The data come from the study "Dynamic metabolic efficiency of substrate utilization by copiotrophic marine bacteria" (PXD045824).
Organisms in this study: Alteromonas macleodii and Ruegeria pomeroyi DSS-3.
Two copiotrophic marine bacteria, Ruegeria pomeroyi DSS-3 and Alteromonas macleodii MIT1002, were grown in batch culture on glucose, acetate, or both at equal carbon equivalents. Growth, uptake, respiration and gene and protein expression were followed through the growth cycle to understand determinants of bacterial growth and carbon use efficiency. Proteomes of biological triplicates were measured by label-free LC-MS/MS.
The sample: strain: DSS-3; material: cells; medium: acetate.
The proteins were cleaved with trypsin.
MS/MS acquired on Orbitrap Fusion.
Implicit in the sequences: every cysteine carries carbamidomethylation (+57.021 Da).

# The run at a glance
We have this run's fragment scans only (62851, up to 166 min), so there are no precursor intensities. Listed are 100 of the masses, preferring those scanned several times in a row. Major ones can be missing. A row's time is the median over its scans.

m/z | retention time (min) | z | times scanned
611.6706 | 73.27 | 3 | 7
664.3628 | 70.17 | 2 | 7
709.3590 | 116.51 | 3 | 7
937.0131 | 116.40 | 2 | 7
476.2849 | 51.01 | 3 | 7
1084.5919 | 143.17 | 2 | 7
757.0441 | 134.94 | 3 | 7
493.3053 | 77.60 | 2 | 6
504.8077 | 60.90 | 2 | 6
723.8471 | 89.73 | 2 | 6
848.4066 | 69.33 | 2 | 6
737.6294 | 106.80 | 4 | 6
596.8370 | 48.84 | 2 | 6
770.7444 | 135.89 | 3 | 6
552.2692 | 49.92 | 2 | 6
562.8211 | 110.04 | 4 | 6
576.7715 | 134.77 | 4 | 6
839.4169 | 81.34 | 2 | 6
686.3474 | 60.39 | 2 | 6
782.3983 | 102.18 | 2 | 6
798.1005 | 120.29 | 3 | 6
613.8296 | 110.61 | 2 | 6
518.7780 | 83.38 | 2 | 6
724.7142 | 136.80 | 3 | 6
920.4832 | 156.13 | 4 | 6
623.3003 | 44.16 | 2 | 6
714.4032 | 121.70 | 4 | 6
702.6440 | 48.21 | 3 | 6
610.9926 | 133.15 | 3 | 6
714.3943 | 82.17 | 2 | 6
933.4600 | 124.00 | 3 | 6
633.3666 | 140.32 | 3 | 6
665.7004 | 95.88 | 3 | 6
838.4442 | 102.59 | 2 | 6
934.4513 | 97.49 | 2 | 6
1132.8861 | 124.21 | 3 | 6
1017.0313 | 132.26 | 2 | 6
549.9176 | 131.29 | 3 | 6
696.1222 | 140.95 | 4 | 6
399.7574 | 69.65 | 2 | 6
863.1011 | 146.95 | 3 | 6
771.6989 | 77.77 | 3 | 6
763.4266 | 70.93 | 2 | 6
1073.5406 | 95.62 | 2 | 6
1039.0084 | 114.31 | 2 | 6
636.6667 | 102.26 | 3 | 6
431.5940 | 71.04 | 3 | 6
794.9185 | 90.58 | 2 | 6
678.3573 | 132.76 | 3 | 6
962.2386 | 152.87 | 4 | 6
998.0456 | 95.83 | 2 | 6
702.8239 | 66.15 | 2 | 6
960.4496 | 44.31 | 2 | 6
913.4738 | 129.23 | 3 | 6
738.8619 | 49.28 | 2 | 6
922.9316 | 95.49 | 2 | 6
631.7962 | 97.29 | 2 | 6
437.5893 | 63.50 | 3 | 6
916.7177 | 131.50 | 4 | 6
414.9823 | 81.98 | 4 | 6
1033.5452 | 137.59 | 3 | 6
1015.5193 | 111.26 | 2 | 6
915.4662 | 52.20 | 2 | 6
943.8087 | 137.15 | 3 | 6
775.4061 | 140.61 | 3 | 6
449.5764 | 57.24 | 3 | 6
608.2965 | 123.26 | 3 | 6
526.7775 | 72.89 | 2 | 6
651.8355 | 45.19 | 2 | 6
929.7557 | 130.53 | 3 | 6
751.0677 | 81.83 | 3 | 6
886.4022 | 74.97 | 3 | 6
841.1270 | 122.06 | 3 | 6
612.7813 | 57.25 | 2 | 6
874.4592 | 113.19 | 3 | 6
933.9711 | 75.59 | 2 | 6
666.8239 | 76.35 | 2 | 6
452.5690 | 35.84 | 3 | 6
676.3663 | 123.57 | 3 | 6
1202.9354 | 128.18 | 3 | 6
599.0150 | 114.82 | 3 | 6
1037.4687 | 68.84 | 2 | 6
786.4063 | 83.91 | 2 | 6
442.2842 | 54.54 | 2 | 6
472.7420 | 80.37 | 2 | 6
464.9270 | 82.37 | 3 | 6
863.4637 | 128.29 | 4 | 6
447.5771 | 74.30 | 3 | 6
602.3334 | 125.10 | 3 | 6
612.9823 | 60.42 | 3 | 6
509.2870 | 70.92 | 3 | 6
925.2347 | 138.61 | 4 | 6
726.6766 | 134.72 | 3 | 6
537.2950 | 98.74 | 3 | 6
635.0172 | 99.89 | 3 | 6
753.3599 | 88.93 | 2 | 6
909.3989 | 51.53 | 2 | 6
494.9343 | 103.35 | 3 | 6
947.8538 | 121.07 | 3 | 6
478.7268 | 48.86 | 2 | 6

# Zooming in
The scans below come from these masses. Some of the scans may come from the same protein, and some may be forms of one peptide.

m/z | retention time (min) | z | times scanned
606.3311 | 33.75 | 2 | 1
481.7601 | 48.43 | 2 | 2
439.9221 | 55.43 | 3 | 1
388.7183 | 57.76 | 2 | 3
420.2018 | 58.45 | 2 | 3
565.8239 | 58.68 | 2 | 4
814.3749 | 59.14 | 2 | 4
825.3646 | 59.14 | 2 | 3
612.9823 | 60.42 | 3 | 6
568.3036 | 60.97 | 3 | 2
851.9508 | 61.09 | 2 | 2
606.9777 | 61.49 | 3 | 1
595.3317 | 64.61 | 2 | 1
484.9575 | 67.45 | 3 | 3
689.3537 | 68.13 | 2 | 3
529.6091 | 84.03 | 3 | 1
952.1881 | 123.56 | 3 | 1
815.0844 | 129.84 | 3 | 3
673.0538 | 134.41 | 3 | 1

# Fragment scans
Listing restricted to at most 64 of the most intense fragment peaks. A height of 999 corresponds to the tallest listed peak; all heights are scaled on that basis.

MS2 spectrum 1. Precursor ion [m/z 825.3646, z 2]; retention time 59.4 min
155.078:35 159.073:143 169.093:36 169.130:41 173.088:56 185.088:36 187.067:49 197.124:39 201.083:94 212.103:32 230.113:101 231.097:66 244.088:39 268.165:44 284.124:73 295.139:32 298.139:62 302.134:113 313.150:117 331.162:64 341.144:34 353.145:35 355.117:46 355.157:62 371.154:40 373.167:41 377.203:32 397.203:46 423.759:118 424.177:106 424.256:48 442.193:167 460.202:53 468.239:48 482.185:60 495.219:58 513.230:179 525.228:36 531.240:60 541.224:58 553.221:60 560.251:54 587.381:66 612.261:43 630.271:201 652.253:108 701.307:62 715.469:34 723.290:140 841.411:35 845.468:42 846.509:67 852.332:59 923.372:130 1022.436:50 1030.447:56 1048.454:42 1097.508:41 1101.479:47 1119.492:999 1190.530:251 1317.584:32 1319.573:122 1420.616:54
Peak assignments:
y7 630.271
y8 701.307
y9 852.332
y10 923.372
y11 1022.436
y12 1119.492
y13 1190.530
y14 1319.573
y15 1420.616
b3 230.113
b4 331.162
b5 460.202
b6 531.240
b14 1317.584
y7-H2O 612.261
y12-H2O 1101.479
b3-H2O 212.103
b4-H2O 313.150
b5-H2O 442.193
b6-H2O 513.230
int. TE 231.097
int. APV 268.165
int. ATE-H2O 284.124
int. EAP 298.139
int. ATE 302.134
int. PAEGGE 541.224
Sequence: SAATEAPVAEAPAEGGEA with a sodium ion in place of a proton (+21.982 Da) (unlocalised), probability 90%

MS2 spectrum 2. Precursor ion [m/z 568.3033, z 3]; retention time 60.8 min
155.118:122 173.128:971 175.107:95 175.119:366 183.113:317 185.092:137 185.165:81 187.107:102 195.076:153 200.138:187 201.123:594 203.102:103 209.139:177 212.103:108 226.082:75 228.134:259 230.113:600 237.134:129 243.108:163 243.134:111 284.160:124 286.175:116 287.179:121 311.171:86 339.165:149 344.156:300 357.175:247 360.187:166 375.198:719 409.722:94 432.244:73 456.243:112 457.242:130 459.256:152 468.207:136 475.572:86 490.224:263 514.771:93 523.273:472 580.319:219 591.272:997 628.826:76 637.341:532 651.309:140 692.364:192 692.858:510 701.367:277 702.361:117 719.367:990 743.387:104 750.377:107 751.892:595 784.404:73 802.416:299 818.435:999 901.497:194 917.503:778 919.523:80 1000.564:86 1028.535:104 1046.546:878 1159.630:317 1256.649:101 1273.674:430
Peak assignments:
y1 175.119
y3 375.198
y4 490.224
y5 591.272
y6 719.367
y6^2+ 360.187
y7 818.435
y7^2+ 409.722
y8 917.503
y8^2+ 459.256
y9 1046.546
y10 1159.630
y10^2+ 580.319
y11 1273.674
y11^2+ 637.341
y12^2+ 701.367
y13^2+ 751.892
y14^2+ 802.416
b2 201.123
y9-H2O 1028.535
y9-H2O^2+ 514.771
y11-NH3 1256.649
y11-NH3^2+ 628.826
y12-H2O^2+ 692.364
y12-NH3^2+ 692.858
b2-H2O 183.113
b3-H2O 284.160
a2 173.128
int. TT-CO 175.107
int. TT-H2O 185.092
int. NL-CO 200.138
int. TT 203.102
int. TQ-H2O 212.103
int. NL 228.134
int. TQ 230.113
int. QN 243.108
int. LE 243.134
int. NLE-H2O 339.165
int. TQN 344.156
int. NLE 357.175
int. NLEV 456.243
int. TQNL 457.242
Sequence: VTTQNLEVVKTDAER, probability 99%

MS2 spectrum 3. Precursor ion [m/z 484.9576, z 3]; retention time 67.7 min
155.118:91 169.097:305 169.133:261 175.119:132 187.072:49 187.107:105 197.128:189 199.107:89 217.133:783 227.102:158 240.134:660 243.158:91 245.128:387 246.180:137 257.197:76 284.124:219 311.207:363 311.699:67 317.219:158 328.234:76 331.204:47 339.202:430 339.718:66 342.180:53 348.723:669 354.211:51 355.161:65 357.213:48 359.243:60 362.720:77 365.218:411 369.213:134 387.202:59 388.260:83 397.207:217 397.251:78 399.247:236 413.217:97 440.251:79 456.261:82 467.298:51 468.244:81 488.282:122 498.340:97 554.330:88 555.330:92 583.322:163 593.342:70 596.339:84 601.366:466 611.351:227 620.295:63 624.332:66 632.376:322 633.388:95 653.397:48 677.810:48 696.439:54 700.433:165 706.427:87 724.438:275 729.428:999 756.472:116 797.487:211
Peak assignments:
y2 246.180
y3 317.219
y5^2+ 243.158
y6 632.376
y7 729.428
y7^2+ 365.218
b2 257.197
b3 328.234
b5 554.330
b6 611.351
b7 724.438
b7^2+ 362.720
b3-NH3 311.207
b6-H2O 593.342
b7-H2O 706.427
b7-NH3^2+ 354.211
a7 696.439
int. PAA 240.134
int. PEG 284.124
int. PAAV 339.202
int. PFP 342.180
int. APEG 355.161
int. FPAA 387.202
int. PEGL 397.207
int. PFPA 413.217
int. PFPAAV 583.322
Sequence: KKAPEGLPFPAAVK, probability 99%

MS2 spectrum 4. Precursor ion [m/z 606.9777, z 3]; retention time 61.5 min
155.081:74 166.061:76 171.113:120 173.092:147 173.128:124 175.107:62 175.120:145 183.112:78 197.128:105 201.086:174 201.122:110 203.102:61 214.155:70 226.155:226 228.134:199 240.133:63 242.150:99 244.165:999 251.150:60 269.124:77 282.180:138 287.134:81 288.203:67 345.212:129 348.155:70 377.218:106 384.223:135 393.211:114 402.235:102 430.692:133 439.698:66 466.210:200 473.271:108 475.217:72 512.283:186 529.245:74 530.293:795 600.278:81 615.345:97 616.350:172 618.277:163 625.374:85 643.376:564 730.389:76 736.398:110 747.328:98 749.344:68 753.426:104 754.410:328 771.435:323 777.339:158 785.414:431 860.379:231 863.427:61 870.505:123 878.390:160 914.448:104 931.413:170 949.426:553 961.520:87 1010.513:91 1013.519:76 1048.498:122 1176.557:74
Peak assignments:
y2 244.165
y3 345.212
y4 402.235
y5 473.271
y6 530.293
y7 643.376
y8 771.435
y9 870.505
b2 203.102
b7 777.339
b8 878.390
b8^2+ 439.698
b9 949.426
b9^2+ 475.217
b10 1048.498
b11 1176.557
y2-H2O 226.155
y4-H2O 384.223
y5-H2O^2+ 228.134
y6-H2O 512.283
y8-H2O 753.426
y8-NH3 754.410
y8-H2O^2+ 377.218
b8-H2O 860.379
b8-H2O^2+ 430.692
b9-H2O 931.413
b9-H2O^2+ 466.210
a2 175.107
a7 749.344
int. TA-H2O 155.081
int. AV 171.113
int. TA 173.092
int. QL-CO 214.155
int. QL 242.150
int. GAGT 287.134
Sequence: TTEKD[-18.0106]GYTAVQLGAGTPK, probability 75%; TTE[-18.0106]KDGYTAVQLGAGTPK, probability 5%

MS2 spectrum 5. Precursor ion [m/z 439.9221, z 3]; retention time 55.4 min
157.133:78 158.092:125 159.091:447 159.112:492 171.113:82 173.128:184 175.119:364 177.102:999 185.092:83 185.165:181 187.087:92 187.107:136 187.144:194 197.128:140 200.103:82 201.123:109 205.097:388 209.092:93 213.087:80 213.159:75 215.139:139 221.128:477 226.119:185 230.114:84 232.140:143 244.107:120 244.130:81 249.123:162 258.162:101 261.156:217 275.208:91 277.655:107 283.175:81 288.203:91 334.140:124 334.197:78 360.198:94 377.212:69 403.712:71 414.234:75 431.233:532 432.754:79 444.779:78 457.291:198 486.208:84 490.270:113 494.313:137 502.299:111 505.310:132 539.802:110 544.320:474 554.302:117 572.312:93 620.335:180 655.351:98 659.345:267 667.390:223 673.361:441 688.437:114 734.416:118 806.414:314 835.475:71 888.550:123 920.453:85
Peak assignments:
y2 275.208
y6 688.437
y8 888.550
y8^2+ 444.779
y9^2+ 494.313
imm. W 159.091
Sequence: SGWVTVKDAVKK, probability 90%
Probable co-eluting peptide: GFEIAQGR [z=2] - y1 175.119, b2 205.097, y2 232.140, b3 334.140, y3 360.198, y4 431.233, y5 544.320, y6 673.361

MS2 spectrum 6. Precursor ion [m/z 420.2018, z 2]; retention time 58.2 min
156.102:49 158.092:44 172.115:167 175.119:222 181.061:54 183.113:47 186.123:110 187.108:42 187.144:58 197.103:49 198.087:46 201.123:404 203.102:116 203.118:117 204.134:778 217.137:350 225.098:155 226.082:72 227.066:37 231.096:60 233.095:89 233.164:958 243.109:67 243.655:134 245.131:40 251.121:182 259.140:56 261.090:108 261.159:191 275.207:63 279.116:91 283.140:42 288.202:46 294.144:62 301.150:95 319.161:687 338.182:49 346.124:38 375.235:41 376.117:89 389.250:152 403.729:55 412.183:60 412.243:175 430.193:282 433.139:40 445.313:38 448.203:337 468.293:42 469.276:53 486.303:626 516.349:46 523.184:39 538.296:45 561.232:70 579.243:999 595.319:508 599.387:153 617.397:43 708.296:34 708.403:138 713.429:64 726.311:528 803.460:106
Peak assignments:
y2 204.134
y3 319.161
y4 448.203
y5 579.243
y6 726.311
b2 261.159
y2-H2O 186.123
y2-NH3 187.108
y3-H2O 301.150
y4-H2O 430.193
y5-H2O 561.232
y6-H2O 708.296
a2 233.164
int. ME-CO 233.095
int. FM-CO 251.121
int. ME 261.090
int. FM 279.116
int. MED 376.117
int. MEDG 433.139
int. FMED 523.184
Sequence: LFMEDGK, probability 99%

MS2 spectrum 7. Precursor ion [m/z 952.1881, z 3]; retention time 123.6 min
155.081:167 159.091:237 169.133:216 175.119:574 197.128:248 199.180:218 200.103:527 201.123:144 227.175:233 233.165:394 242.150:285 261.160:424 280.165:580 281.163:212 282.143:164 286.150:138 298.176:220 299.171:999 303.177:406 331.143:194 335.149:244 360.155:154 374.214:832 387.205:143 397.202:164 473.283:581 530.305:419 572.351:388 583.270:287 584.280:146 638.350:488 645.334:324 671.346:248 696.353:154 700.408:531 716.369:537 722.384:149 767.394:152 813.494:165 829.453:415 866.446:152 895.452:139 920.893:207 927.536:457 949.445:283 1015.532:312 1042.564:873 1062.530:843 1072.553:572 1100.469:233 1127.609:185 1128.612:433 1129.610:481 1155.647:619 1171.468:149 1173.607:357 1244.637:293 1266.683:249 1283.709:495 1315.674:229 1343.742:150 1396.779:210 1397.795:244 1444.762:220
Peak assignments:
y1 175.119
y2 303.177
y3 374.214
y4 473.283
y5 572.351
y6 700.408
y7 813.494
y8 927.536
y9 1042.564
y10 1155.647
y11 1283.709
y12 1396.779
b2 261.160
b8 949.445
b9 1062.530
y2-NH3 286.150
y11-NH3 1266.683
b12-H2O^2+ 671.346
a2 233.165
int. PV-CO 169.133
int. PV 197.128
int. VT 201.123
int. QI 242.150
int. PVT-H2O 280.165
int. PVT 298.176
y12 isotope 1397.795
Sequence: LFMEDGKQIPVTVLQLDNLQVVAQR, probability 99%
Probable co-eluting peptide: QAVPGLEADLAQGDTAAATGWLADQVQR [z=3] - b2 200.103, b3 299.171, y4 530.305, y5 645.334, y6 716.369, y7 829.453, y8 1015.532, y9 1072.553, y10 1173.607, y11 1244.637, y12 1315.674

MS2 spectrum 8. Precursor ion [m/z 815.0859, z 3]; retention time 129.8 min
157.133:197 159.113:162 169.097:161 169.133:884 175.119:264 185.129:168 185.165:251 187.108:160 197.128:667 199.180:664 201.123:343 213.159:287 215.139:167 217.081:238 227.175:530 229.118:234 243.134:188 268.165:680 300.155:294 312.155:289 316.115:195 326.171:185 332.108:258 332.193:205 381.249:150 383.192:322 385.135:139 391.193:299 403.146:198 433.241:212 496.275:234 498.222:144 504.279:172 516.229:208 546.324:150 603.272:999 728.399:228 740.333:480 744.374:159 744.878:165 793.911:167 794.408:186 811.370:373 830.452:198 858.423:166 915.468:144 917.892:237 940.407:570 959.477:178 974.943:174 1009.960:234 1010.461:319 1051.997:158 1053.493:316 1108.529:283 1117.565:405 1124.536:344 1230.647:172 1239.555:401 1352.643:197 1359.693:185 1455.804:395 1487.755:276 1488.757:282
Peak assignments:
y3 332.193
y4 433.241
y5 546.324
y7 830.452
y10 1117.565
y11 1230.647
y12 1359.693
y14 1487.755
y14^2+ 744.374
y15^2+ 793.911
b2 187.108
b2-H2O 169.097
a2 159.113
y14^2+ isotope 744.878
y15^2+ isotope 794.408
y14 isotope 1488.757
Sequence: VSEDALIEVGAEISAEHFLTGQK, probability 99%

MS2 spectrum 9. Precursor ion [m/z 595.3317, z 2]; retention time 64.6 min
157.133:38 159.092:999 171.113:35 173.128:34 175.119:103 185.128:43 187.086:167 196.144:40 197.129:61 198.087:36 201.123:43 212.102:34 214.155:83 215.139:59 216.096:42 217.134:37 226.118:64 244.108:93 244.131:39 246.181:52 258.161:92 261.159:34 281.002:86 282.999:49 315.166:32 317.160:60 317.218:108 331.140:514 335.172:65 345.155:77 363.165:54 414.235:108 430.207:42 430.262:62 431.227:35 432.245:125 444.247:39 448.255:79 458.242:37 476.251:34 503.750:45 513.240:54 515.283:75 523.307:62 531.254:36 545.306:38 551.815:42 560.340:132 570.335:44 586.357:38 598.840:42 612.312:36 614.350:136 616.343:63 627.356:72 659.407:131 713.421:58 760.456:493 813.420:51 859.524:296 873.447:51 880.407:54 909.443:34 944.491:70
Compared with scan 5, this peptide measures about 128.10 Da lighter. Moved by the same mass, divided by the ion's charge: scan 5's y6 to 560.340 (y5 here), y8 to 760.456 (y7 here), y9^2+ to 430.262 (y8^2+ here).
Peak assignments:
y2 246.181
y3 317.218
y4 432.245
y5 560.340
y6 659.407
y7 760.456
y8 859.524
y8^2+ 430.262
y9^2+ 523.307
y10^2+ 551.815
b3 331.140
b4 430.207
b5 531.254
b8 873.447
b9 944.491
y4-H2O 414.235
b5-H2O 513.240
b6-H2O 612.312
int. AV 171.113
int. VT-CO 173.128
int. VT 201.123
int. GW 244.108
int. KD 244.131
int. KDA 315.166
int. TVKD 444.247
imm. W 159.092
Sequence: SGWVTVKDAVK, probability 99%

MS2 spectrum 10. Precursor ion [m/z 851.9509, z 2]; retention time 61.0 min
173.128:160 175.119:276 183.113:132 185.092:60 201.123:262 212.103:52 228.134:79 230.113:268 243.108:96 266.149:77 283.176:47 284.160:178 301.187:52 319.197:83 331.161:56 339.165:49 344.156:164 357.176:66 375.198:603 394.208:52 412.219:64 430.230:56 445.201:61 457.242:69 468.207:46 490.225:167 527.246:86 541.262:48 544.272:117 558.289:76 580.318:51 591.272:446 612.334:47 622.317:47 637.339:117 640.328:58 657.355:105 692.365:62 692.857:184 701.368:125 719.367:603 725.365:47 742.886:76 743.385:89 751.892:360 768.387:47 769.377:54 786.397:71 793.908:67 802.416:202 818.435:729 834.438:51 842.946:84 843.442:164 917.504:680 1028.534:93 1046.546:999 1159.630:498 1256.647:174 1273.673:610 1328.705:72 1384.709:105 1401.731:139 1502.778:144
Same neutral mass as scan 2, in a different charge state and at about the same time. Recurring here: scan 2's y9, y10, y10^2+, y11, y11^2+, y12^2+, y13^2+ and y14^2+.
Peak assignments:
y1 175.119
y3 375.198
y4 490.225
y5 591.272
y6 719.367
y7 818.435
y8 917.504
y9 1046.546
y10 1159.630
y10^2+ 580.318
y11 1273.673
y11^2+ 637.339
y12 1401.731
y12^2+ 701.368
y13 1502.778
y13^2+ 751.892
y14^2+ 802.416
b2 201.123
b4 430.230
b5 544.272
b6 657.355
b7 786.397
b12 1328.705
y9-H2O 1028.534
y11-NH3 1256.647
y12-NH3 1384.709
y12-H2O^2+ 692.365
y12-NH3^2+ 692.857
y13-H2O^2+ 742.886
y13-NH3^2+ 743.385
y14-NH3^2+ 793.908
b2-H2O 183.113
b3-H2O 284.160
b4-H2O 412.219
b5-NH3 527.246
b6-NH3 640.328
b7-H2O 768.387
b7-NH3 769.377
a2 173.128
precursor-H2O^2+ 842.946
precursor-NH3^2+ 843.442
int. TQ-H2O 212.103
int. NL 228.134
int. TQ 230.113
int. QN 243.108
int. TTQ 331.161
int. NLE-H2O 339.165
int. TQN 344.156
int. NLE 357.176
int. TTQN 445.201
int. TQNL 457.242
Sequence: VTTQNLEVVKTDAER, probability 99%

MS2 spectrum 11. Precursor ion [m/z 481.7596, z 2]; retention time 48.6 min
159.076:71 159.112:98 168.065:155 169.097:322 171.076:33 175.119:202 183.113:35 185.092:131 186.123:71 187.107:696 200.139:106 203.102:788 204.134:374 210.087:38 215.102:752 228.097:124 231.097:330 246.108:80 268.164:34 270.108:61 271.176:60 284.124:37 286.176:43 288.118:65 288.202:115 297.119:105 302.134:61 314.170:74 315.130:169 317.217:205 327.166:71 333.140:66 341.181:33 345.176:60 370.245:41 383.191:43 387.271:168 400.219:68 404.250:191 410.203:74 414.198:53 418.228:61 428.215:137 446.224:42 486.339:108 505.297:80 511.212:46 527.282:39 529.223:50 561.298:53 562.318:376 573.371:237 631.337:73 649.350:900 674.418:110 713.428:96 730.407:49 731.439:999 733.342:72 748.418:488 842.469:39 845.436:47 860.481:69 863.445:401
Peak assignments:
y2 204.134
y3 317.217
y4 404.250
y5 505.297
y6 562.318
y7 649.350
y8 748.418
y9 863.445
b2 215.102
b3 314.170
y2-H2O 186.123
y7-H2O 631.337
y8-H2O 730.407
y9-H2O 845.436
b4-H2O 383.191
a2 187.107
a3 286.176
int. GT 159.076
int. SGT-H2O 228.097
int. SGT 246.108
int. DVS-H2O 284.124
int. DVS 302.134
int. SGTS 333.140
int. VSGT 345.176
Sequence: VDVSGTSIGK, probability 99%
Probable co-eluting peptide: TEGTSVVLR [z=2] - y1 175.119, b2 231.097, b3 288.118, y2 288.202, y3 387.271, y4 486.339, y5 573.371, y6 674.418, y7 731.439, y8 860.481

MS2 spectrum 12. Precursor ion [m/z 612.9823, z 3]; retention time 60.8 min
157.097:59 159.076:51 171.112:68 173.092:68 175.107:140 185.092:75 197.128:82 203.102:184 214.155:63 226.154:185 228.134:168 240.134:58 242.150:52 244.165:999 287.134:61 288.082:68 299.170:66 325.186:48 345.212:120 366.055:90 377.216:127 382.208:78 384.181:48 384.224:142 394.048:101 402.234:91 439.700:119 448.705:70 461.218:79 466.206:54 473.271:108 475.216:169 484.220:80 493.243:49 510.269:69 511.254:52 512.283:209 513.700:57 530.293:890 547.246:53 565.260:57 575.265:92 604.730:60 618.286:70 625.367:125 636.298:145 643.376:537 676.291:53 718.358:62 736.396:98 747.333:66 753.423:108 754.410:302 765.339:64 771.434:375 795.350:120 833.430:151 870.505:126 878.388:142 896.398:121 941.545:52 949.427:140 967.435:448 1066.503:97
Peak assignments:
y2 244.165
y3 345.212
y4 402.234
y5 473.271
y6 530.293
y7 643.376
y8 771.434
y9 870.505
y10 941.545
b2 203.102
b5 575.265
b7 795.350
b8 896.398
b8^2+ 448.705
b9 967.435
b9^2+ 484.220
b10 1066.503
b14^2+ 718.358
y2-H2O 226.154
y4-H2O 384.224
y5-H2O^2+ 228.134
y6-H2O 512.283
y7-H2O 625.367
y8-H2O 753.423
y8-NH3 754.410
y8-H2O^2+ 377.216
b2-H2O 185.092
b8-H2O 878.388
b8-H2O^2+ 439.700
b9-H2O 949.427
b9-H2O^2+ 475.216
a2 175.107
int. GT 159.076
int. AV 171.112
int. TA 173.092
int. QL-CO 214.155
int. QL 242.150
int. GAGT 287.134
int. AVQ 299.170
Sequence: TTEKDGYTAVQLGAGTPK, probability 99%

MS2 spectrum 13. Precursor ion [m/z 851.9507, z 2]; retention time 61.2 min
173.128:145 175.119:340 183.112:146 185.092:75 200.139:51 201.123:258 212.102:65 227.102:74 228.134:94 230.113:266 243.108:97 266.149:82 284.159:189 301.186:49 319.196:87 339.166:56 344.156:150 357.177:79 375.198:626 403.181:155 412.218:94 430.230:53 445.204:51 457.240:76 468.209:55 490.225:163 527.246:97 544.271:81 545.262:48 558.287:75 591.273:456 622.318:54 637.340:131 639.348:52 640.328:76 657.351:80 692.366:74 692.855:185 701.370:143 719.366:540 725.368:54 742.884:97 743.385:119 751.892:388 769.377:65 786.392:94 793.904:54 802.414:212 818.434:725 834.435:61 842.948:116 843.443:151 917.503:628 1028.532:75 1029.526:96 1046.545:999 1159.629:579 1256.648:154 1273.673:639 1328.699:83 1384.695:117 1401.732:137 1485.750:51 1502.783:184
Same precursor as scan 10 and at about the same time. Recurring here: that scan's y10, y11, y11^2+, y12, y12^2+, y13, y13^2+ and y14^2+.
Peak assignments:
y1 175.119
y3 375.198
y4 490.225
y5 591.273
y6 719.366
y7 818.434
y8 917.503
y9 1046.545
y10 1159.629
y11 1273.673
y11^2+ 637.340
y12 1401.732
y12^2+ 701.370
y13 1502.783
y13^2+ 751.892
y14^2+ 802.414
b2 201.123
b4 430.230
b5 544.271
b6 657.351
b7 786.392
b12 1328.699
y9-H2O 1028.532
y9-NH3 1029.526
y11-NH3 1256.648
y12-NH3 1384.695
y12-H2O^2+ 692.366
y12-NH3^2+ 692.855
y13-NH3 1485.750
y13-H2O^2+ 742.884
y13-NH3^2+ 743.385
y14-NH3^2+ 793.904
b2-H2O 183.112
b3-H2O 284.159
b4-H2O 412.218
b5-NH3 527.246
b6-H2O 639.348
b6-NH3 640.328
b7-NH3 769.377
a2 173.128
precursor-H2O^2+ 842.948
precursor-NH3^2+ 843.443
int. NL-CO 200.139
int. TQ-H2O 212.102
int. NL 228.134
int. TQ 230.113
int. QN 243.108
int. NLE-H2O 339.166
int. TQN 344.156
int. NLE 357.177
int. TTQN 445.204
int. TQNL 457.240
Sequence: VTTQNLEVVKTDAER, probability 99%

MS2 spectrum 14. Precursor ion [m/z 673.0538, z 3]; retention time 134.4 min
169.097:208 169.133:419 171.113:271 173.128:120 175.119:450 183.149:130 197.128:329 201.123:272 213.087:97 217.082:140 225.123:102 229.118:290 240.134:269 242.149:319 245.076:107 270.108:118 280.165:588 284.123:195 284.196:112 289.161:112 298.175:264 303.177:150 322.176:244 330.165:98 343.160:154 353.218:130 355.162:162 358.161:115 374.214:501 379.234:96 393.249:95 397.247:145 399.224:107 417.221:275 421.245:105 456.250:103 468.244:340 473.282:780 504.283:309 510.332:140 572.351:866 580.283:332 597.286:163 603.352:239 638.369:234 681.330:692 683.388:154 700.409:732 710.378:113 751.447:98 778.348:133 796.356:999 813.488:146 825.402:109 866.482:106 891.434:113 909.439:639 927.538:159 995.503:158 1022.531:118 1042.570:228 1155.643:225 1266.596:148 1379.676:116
Compared with scan 7, the neutral mass is about 837.40 Da lighter. The peaks in common include that scan's y3, y4, y5, y6, y7, y8, y9 and y10. Shifted by that mass: that scan's b9 to 225.123 (b2 here).
Peak assignments:
y1 175.119
y2 303.177
y3 374.214
y4 473.282
y5 572.351
y6 700.409
y7 813.488
y8 927.538
y9 1042.570
y10 1155.643
b2 225.123
b3 322.176
b4 421.245
y6-NH3 683.388
b5-H2O 504.283
b6-H2O 603.352
a2 197.128
a4 393.249
int. PVT-H2O 280.165
int. PVT 298.175
int. LDN 343.160
int. PVTV 397.247
int. PVTVL 510.332
Sequence: [-17.0265]-QIPVTVLQLDNLQVVAQR, probability 99%
Probable co-eluting peptide: GLIDPAALDEIIDTYQNR [z=3] - b2 171.113, b3 284.196, y2 289.161, b4 399.224, y3 417.221, y4 580.283, y5 681.330, y6 796.356, y7 909.439, b10 995.503, y8 1022.531, y10 1266.596, y11 1379.676

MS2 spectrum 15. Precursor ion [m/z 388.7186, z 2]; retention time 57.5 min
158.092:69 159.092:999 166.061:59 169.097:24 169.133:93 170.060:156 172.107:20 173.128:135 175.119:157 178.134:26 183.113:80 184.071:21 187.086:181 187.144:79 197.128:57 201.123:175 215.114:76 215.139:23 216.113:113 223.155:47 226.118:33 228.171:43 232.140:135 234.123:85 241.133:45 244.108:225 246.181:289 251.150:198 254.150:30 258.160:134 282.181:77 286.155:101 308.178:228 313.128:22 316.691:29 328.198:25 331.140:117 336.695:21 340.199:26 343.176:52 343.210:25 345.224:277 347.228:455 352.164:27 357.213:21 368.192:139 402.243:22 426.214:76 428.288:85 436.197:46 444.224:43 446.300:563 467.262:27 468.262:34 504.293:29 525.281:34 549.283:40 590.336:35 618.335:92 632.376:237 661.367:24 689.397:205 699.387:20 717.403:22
Against scan 9, the neutral mass is about 413.23 Da lighter. Recurring here: that scan's b3 and y2. Moved by the same mass, divided by the ion's charge: scan 9's y7 to 347.228 (y3 here), y8 to 446.300 (y4 here), y9^2+ to 316.691 (y5^2+ here).
Peak assignments:
y2 246.181
y3 347.228
y4 446.300
y5 632.376
y5^2+ 316.691
y6 689.397
b3 331.140
y2-H2O 228.171
y4-H2O 428.288
y4-NH3^2+ 215.139
y5-NH3^2+ 308.178
b3-H2O 313.128
int. VT-CO 173.128
int. VT-H2O 183.113
int. VT 201.123
int. GW-CO 216.113
int. GW 244.108
int. WV-CO 258.160
int. WV 286.155
int. GWV 343.176
int. GWVT 444.224
imm. W 159.092
Sequence: SGWVTVK, probability 99%

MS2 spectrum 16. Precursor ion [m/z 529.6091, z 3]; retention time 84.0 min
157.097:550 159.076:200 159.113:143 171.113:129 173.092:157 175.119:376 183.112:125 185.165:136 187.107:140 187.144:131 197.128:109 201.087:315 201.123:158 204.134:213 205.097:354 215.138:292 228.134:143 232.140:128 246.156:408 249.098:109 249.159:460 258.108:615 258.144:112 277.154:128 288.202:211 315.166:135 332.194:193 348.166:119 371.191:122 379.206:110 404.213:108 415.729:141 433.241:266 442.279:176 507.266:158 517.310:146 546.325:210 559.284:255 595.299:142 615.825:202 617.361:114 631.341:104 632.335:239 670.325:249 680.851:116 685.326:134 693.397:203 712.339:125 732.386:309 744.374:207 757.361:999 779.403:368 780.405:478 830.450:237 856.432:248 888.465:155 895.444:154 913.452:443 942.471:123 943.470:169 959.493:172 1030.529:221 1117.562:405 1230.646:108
Relative to scan 8, the neutral mass is about 856.43 Da lighter. The peaks in common include scan 8's y3, y4, y5, y7, y10, y11 and y14^2+.
Peak assignments:
y3 332.194
y4 433.241
y5 546.325
y6 693.397
y7 830.450
y7^2+ 415.729
y8 959.493
y9 1030.529
y10 1117.562
y10^2+ 559.284
y11 1230.646
y11^2+ 615.825
y14^2+ 744.374
b2 157.097
b3 228.134
y2-NH3 258.144
y3-NH3 315.166
y8-NH3 942.471
b14-NH3^2+ 712.339
int. GAE 258.108
int. GAEI 371.191
Sequence: VGAEISAEHFLTGQK, probability 99%

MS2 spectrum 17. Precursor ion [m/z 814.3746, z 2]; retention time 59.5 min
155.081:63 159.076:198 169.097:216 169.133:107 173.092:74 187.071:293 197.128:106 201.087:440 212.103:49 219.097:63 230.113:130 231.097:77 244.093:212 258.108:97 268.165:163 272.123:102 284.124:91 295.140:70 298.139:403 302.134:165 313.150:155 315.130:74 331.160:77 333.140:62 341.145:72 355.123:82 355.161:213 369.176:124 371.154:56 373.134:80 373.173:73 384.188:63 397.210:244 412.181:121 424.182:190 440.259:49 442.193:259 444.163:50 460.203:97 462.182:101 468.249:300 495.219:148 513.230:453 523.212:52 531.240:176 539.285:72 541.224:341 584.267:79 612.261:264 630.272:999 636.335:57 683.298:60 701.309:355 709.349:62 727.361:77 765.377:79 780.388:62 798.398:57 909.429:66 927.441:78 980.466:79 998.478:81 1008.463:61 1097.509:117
Against scan 1, this peptide measures about 21.98 Da lighter. Recurring here: that scan's b3, b4, b5, b6, y7 and y8. Moved by the same mass: scan 1's y12 to 1097.509.
Peak assignments:
y2 219.097
y4 333.140
y5 462.182
y7 630.272
y8 701.309
y12 1097.509
b2 159.076
b3 230.113
b4 331.160
b5 460.203
b6 531.240
b8 727.361
b9 798.398
b10 927.441
b11 998.478
y2-H2O 201.087
y3-H2O 258.108
y4-H2O 315.130
y7-H2O 612.261
y8-H2O 683.298
b3-H2O 212.103
b4-H2O 313.150
b5-H2O 442.193
b6-H2O 513.230
b8-H2O 709.349
b9-H2O 780.388
b10-H2O 909.429
b11-H2O 980.466
int. AT-H2O 155.081
int. AP 169.097
int. PV-CO 169.133
int. AT 173.092
int. EG 187.071
int. PV 197.128
int. TE 231.097
int. EGG 244.093
int. APV 268.165
int. AEA 272.123
int. ATE-H2O 284.124
int. EAP 298.139
int. ATE 302.134
int. PAEG 355.161
int. AEAP 369.176
int. EGGE 373.134
int. AATE 373.173
int. EAPV 397.210
int. PAEGG 412.181
int. PAEGGE 541.224
Sequence: SAATEAPVAEAPAEGGEA, probability 99%

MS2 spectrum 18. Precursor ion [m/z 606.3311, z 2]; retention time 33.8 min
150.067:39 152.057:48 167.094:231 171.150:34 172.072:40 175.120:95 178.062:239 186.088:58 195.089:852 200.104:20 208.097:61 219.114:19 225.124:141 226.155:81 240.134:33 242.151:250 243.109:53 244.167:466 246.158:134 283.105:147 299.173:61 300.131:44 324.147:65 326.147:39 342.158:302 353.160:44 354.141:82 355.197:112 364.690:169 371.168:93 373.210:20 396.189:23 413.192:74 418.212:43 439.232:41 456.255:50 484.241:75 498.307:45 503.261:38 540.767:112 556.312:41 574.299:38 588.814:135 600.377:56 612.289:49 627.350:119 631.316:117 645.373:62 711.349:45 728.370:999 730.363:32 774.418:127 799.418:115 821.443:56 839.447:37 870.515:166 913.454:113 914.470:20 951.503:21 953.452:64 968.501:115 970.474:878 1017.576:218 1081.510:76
Peak assignments:
y2 244.167
y3 373.210
y5 600.377
y8 870.515
y9 1017.576
b2 195.089
b3 342.158
b4 413.192
b6 612.289
b8 839.447
b9 968.501
y2-H2O 226.155
y3-H2O 355.197
b3-H2O 324.147
b8-H2O 821.443
a2 167.094
int. FAAQ 418.212
Sequence: GHFAAQKVEPK, probability 99%
Probable co-eluting peptide: IQGNAPGAQEAR [z=2] - y1 175.120, b2 242.151, y2 246.158, b3 299.173, y4 503.261, y5 574.299, y6 631.316, y7 728.370, y9 913.454, y10 970.474

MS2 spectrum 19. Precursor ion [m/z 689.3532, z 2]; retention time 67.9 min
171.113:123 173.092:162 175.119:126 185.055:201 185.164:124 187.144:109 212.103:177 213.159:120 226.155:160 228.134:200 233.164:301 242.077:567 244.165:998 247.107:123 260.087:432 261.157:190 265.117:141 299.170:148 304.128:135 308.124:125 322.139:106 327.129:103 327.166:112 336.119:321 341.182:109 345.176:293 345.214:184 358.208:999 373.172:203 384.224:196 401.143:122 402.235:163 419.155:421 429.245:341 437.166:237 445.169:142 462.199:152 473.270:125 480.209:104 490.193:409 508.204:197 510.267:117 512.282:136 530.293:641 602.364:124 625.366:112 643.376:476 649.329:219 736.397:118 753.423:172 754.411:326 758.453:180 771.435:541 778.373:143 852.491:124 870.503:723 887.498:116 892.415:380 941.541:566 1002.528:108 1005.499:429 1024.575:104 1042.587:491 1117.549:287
Compared with scan 12, the neutral mass is about 459.23 Da lighter. Shared peaks include scan 12's y3, y4, y5, y6, y7, y8, y9 and y10. Shifted by that mass: scan 12's b7 to 336.119 (b3 here), b8 to 437.166 (b4 here), b9 to 508.204 (b5 here).
Peak assignments:
y2 244.165
y3 345.214
y4 402.235
y5 473.270
y6 530.293
y7 643.376
y8 771.435
y9 870.503
y10 941.541
y11 1042.587
b3 336.119
b4 437.166
b5 508.204
y2-H2O 226.155
y4-H2O 384.224
y6-H2O 512.282
y7-H2O 625.366
y8-H2O 753.423
y8-NH3 754.411
y9-H2O 852.491
y11-H2O 1024.575
b4-H2O 419.155
b5-H2O 490.193
a3 308.124
a5 480.209
int. AV 171.113
int. TA 173.092
int. VQ 228.134
int. YT-H2O 247.107
int. YT 265.117
int. AVQ 299.170
int. GYT-H2O 304.128
int. GYT 322.139
int. AGTP 327.166
Sequence: DGYTAVQLGAGTPK, probability 99%
Probable co-eluting peptide: DSGILNEGYAPNK [z=2] - b3 260.087, y2 261.157, y3 358.208, b4 373.172, y4 429.245, y6 649.329, y7 778.373, y8 892.415, y9 1005.499

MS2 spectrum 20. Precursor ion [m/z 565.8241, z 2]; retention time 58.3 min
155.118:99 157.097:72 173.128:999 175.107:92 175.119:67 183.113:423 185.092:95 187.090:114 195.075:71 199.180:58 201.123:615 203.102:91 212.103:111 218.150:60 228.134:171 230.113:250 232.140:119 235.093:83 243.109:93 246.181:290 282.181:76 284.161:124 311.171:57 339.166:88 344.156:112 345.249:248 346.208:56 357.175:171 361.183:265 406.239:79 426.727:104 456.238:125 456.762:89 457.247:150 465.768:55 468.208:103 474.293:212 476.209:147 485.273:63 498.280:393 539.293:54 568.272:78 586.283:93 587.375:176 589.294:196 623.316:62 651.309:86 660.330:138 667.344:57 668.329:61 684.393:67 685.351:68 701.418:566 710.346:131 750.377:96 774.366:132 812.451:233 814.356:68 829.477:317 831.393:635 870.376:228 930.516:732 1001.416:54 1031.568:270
Compared with scan 13, the neutral mass is about 572.25 Da lighter. Recurring here: scan 13's b2. Moved by the same mass: that scan's y7 to 246.181 (y2 here), y8 to 345.249 (y3 here), y9 to 474.293 (y4 here), y10 to 587.375 (y5 here), y11 to 701.418 (y6 here).
Peak assignments:
y2 246.181
y3 345.249
y4 474.293
y5 587.375
y6 701.418
y7 829.477
y8 930.516
y8^2+ 465.768
y9 1031.568
b2 201.123
y6-NH3 684.393
y7-NH3 812.451
y7-H2O^2+ 406.239
y8-H2O^2+ 456.762
b2-H2O 183.113
b3-H2O 284.161
a2 173.128
int. TT-CO 175.107
int. TT-H2O 185.092
int. TT 203.102
int. TQ-H2O 212.103
int. NL 228.134
int. TQ 230.113
int. QN 243.109
int. NLE-H2O 339.166
int. TQN 344.156
int. NLE 357.175
Sequence: VTTQNLEVVK, probability 99%
Probable co-eluting peptide: MMCSAETFR [z=2] - y1 175.119, y5 623.316, y6 710.346, y7 870.376, y8 1001.416

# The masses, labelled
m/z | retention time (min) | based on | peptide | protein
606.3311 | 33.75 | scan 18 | GHFAAQKVEPK | rplC
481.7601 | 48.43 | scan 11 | VDVSGTSIGK | rplC
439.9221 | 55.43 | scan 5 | SGWVTVKDAVKK | rplC
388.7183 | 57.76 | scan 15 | SGWVTVK | rplC
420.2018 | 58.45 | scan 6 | LFMEDGK | rplC
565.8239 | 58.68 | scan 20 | VTTQNLEVVK | rplC
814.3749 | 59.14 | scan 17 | SAATEAPVAEAPAEGGEA | rplC
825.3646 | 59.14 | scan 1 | SAATEAPVAEAPAEGGEA with a sodium ion in place of a proton (+21.982 Da) (unlocalised) | rplC
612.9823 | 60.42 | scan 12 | TTEKDGYTAVQLGAGTPK | rplC
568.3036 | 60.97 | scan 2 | VTTQNLEVVKTDAER | rplC
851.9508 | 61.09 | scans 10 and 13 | VTTQNLEVVKTDAER | rplC
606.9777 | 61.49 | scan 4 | TTEKD[-18.0106]GYTAVQLGAGTPK (uncertain) | rplC, if the peptide is right
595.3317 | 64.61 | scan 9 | SGWVTVKDAVK | rplC
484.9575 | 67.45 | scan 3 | KKAPEGLPFPAAVK | rplC
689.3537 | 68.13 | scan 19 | DGYTAVQLGAGTPK | rplC
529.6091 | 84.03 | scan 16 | VGAEISAEHFLTGQK | rplC
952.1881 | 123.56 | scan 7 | LFMEDGKQIPVTVLQLDNLQVVAQR | rplC
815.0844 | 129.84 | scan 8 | VSEDALIEVGAEISAEHFLTGQK | rplC
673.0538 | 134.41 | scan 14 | [-17.0265]-QIPVTVLQLDNLQVVAQR | rplC

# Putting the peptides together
- Scans 1, 2, 3, 5, 6, 7, 8, 9, 10, 11, 12, 13, 14, 15, 16, 17, 18, 19 and 20: 16 peptides of Large ribosomal subunit protein uL3 (rplC, Q5LLU6). These scans cover residues 15-57, 67-77, 85-117, 171-185 and 199-241 of its 241 residues. Scan 4 may belong here too.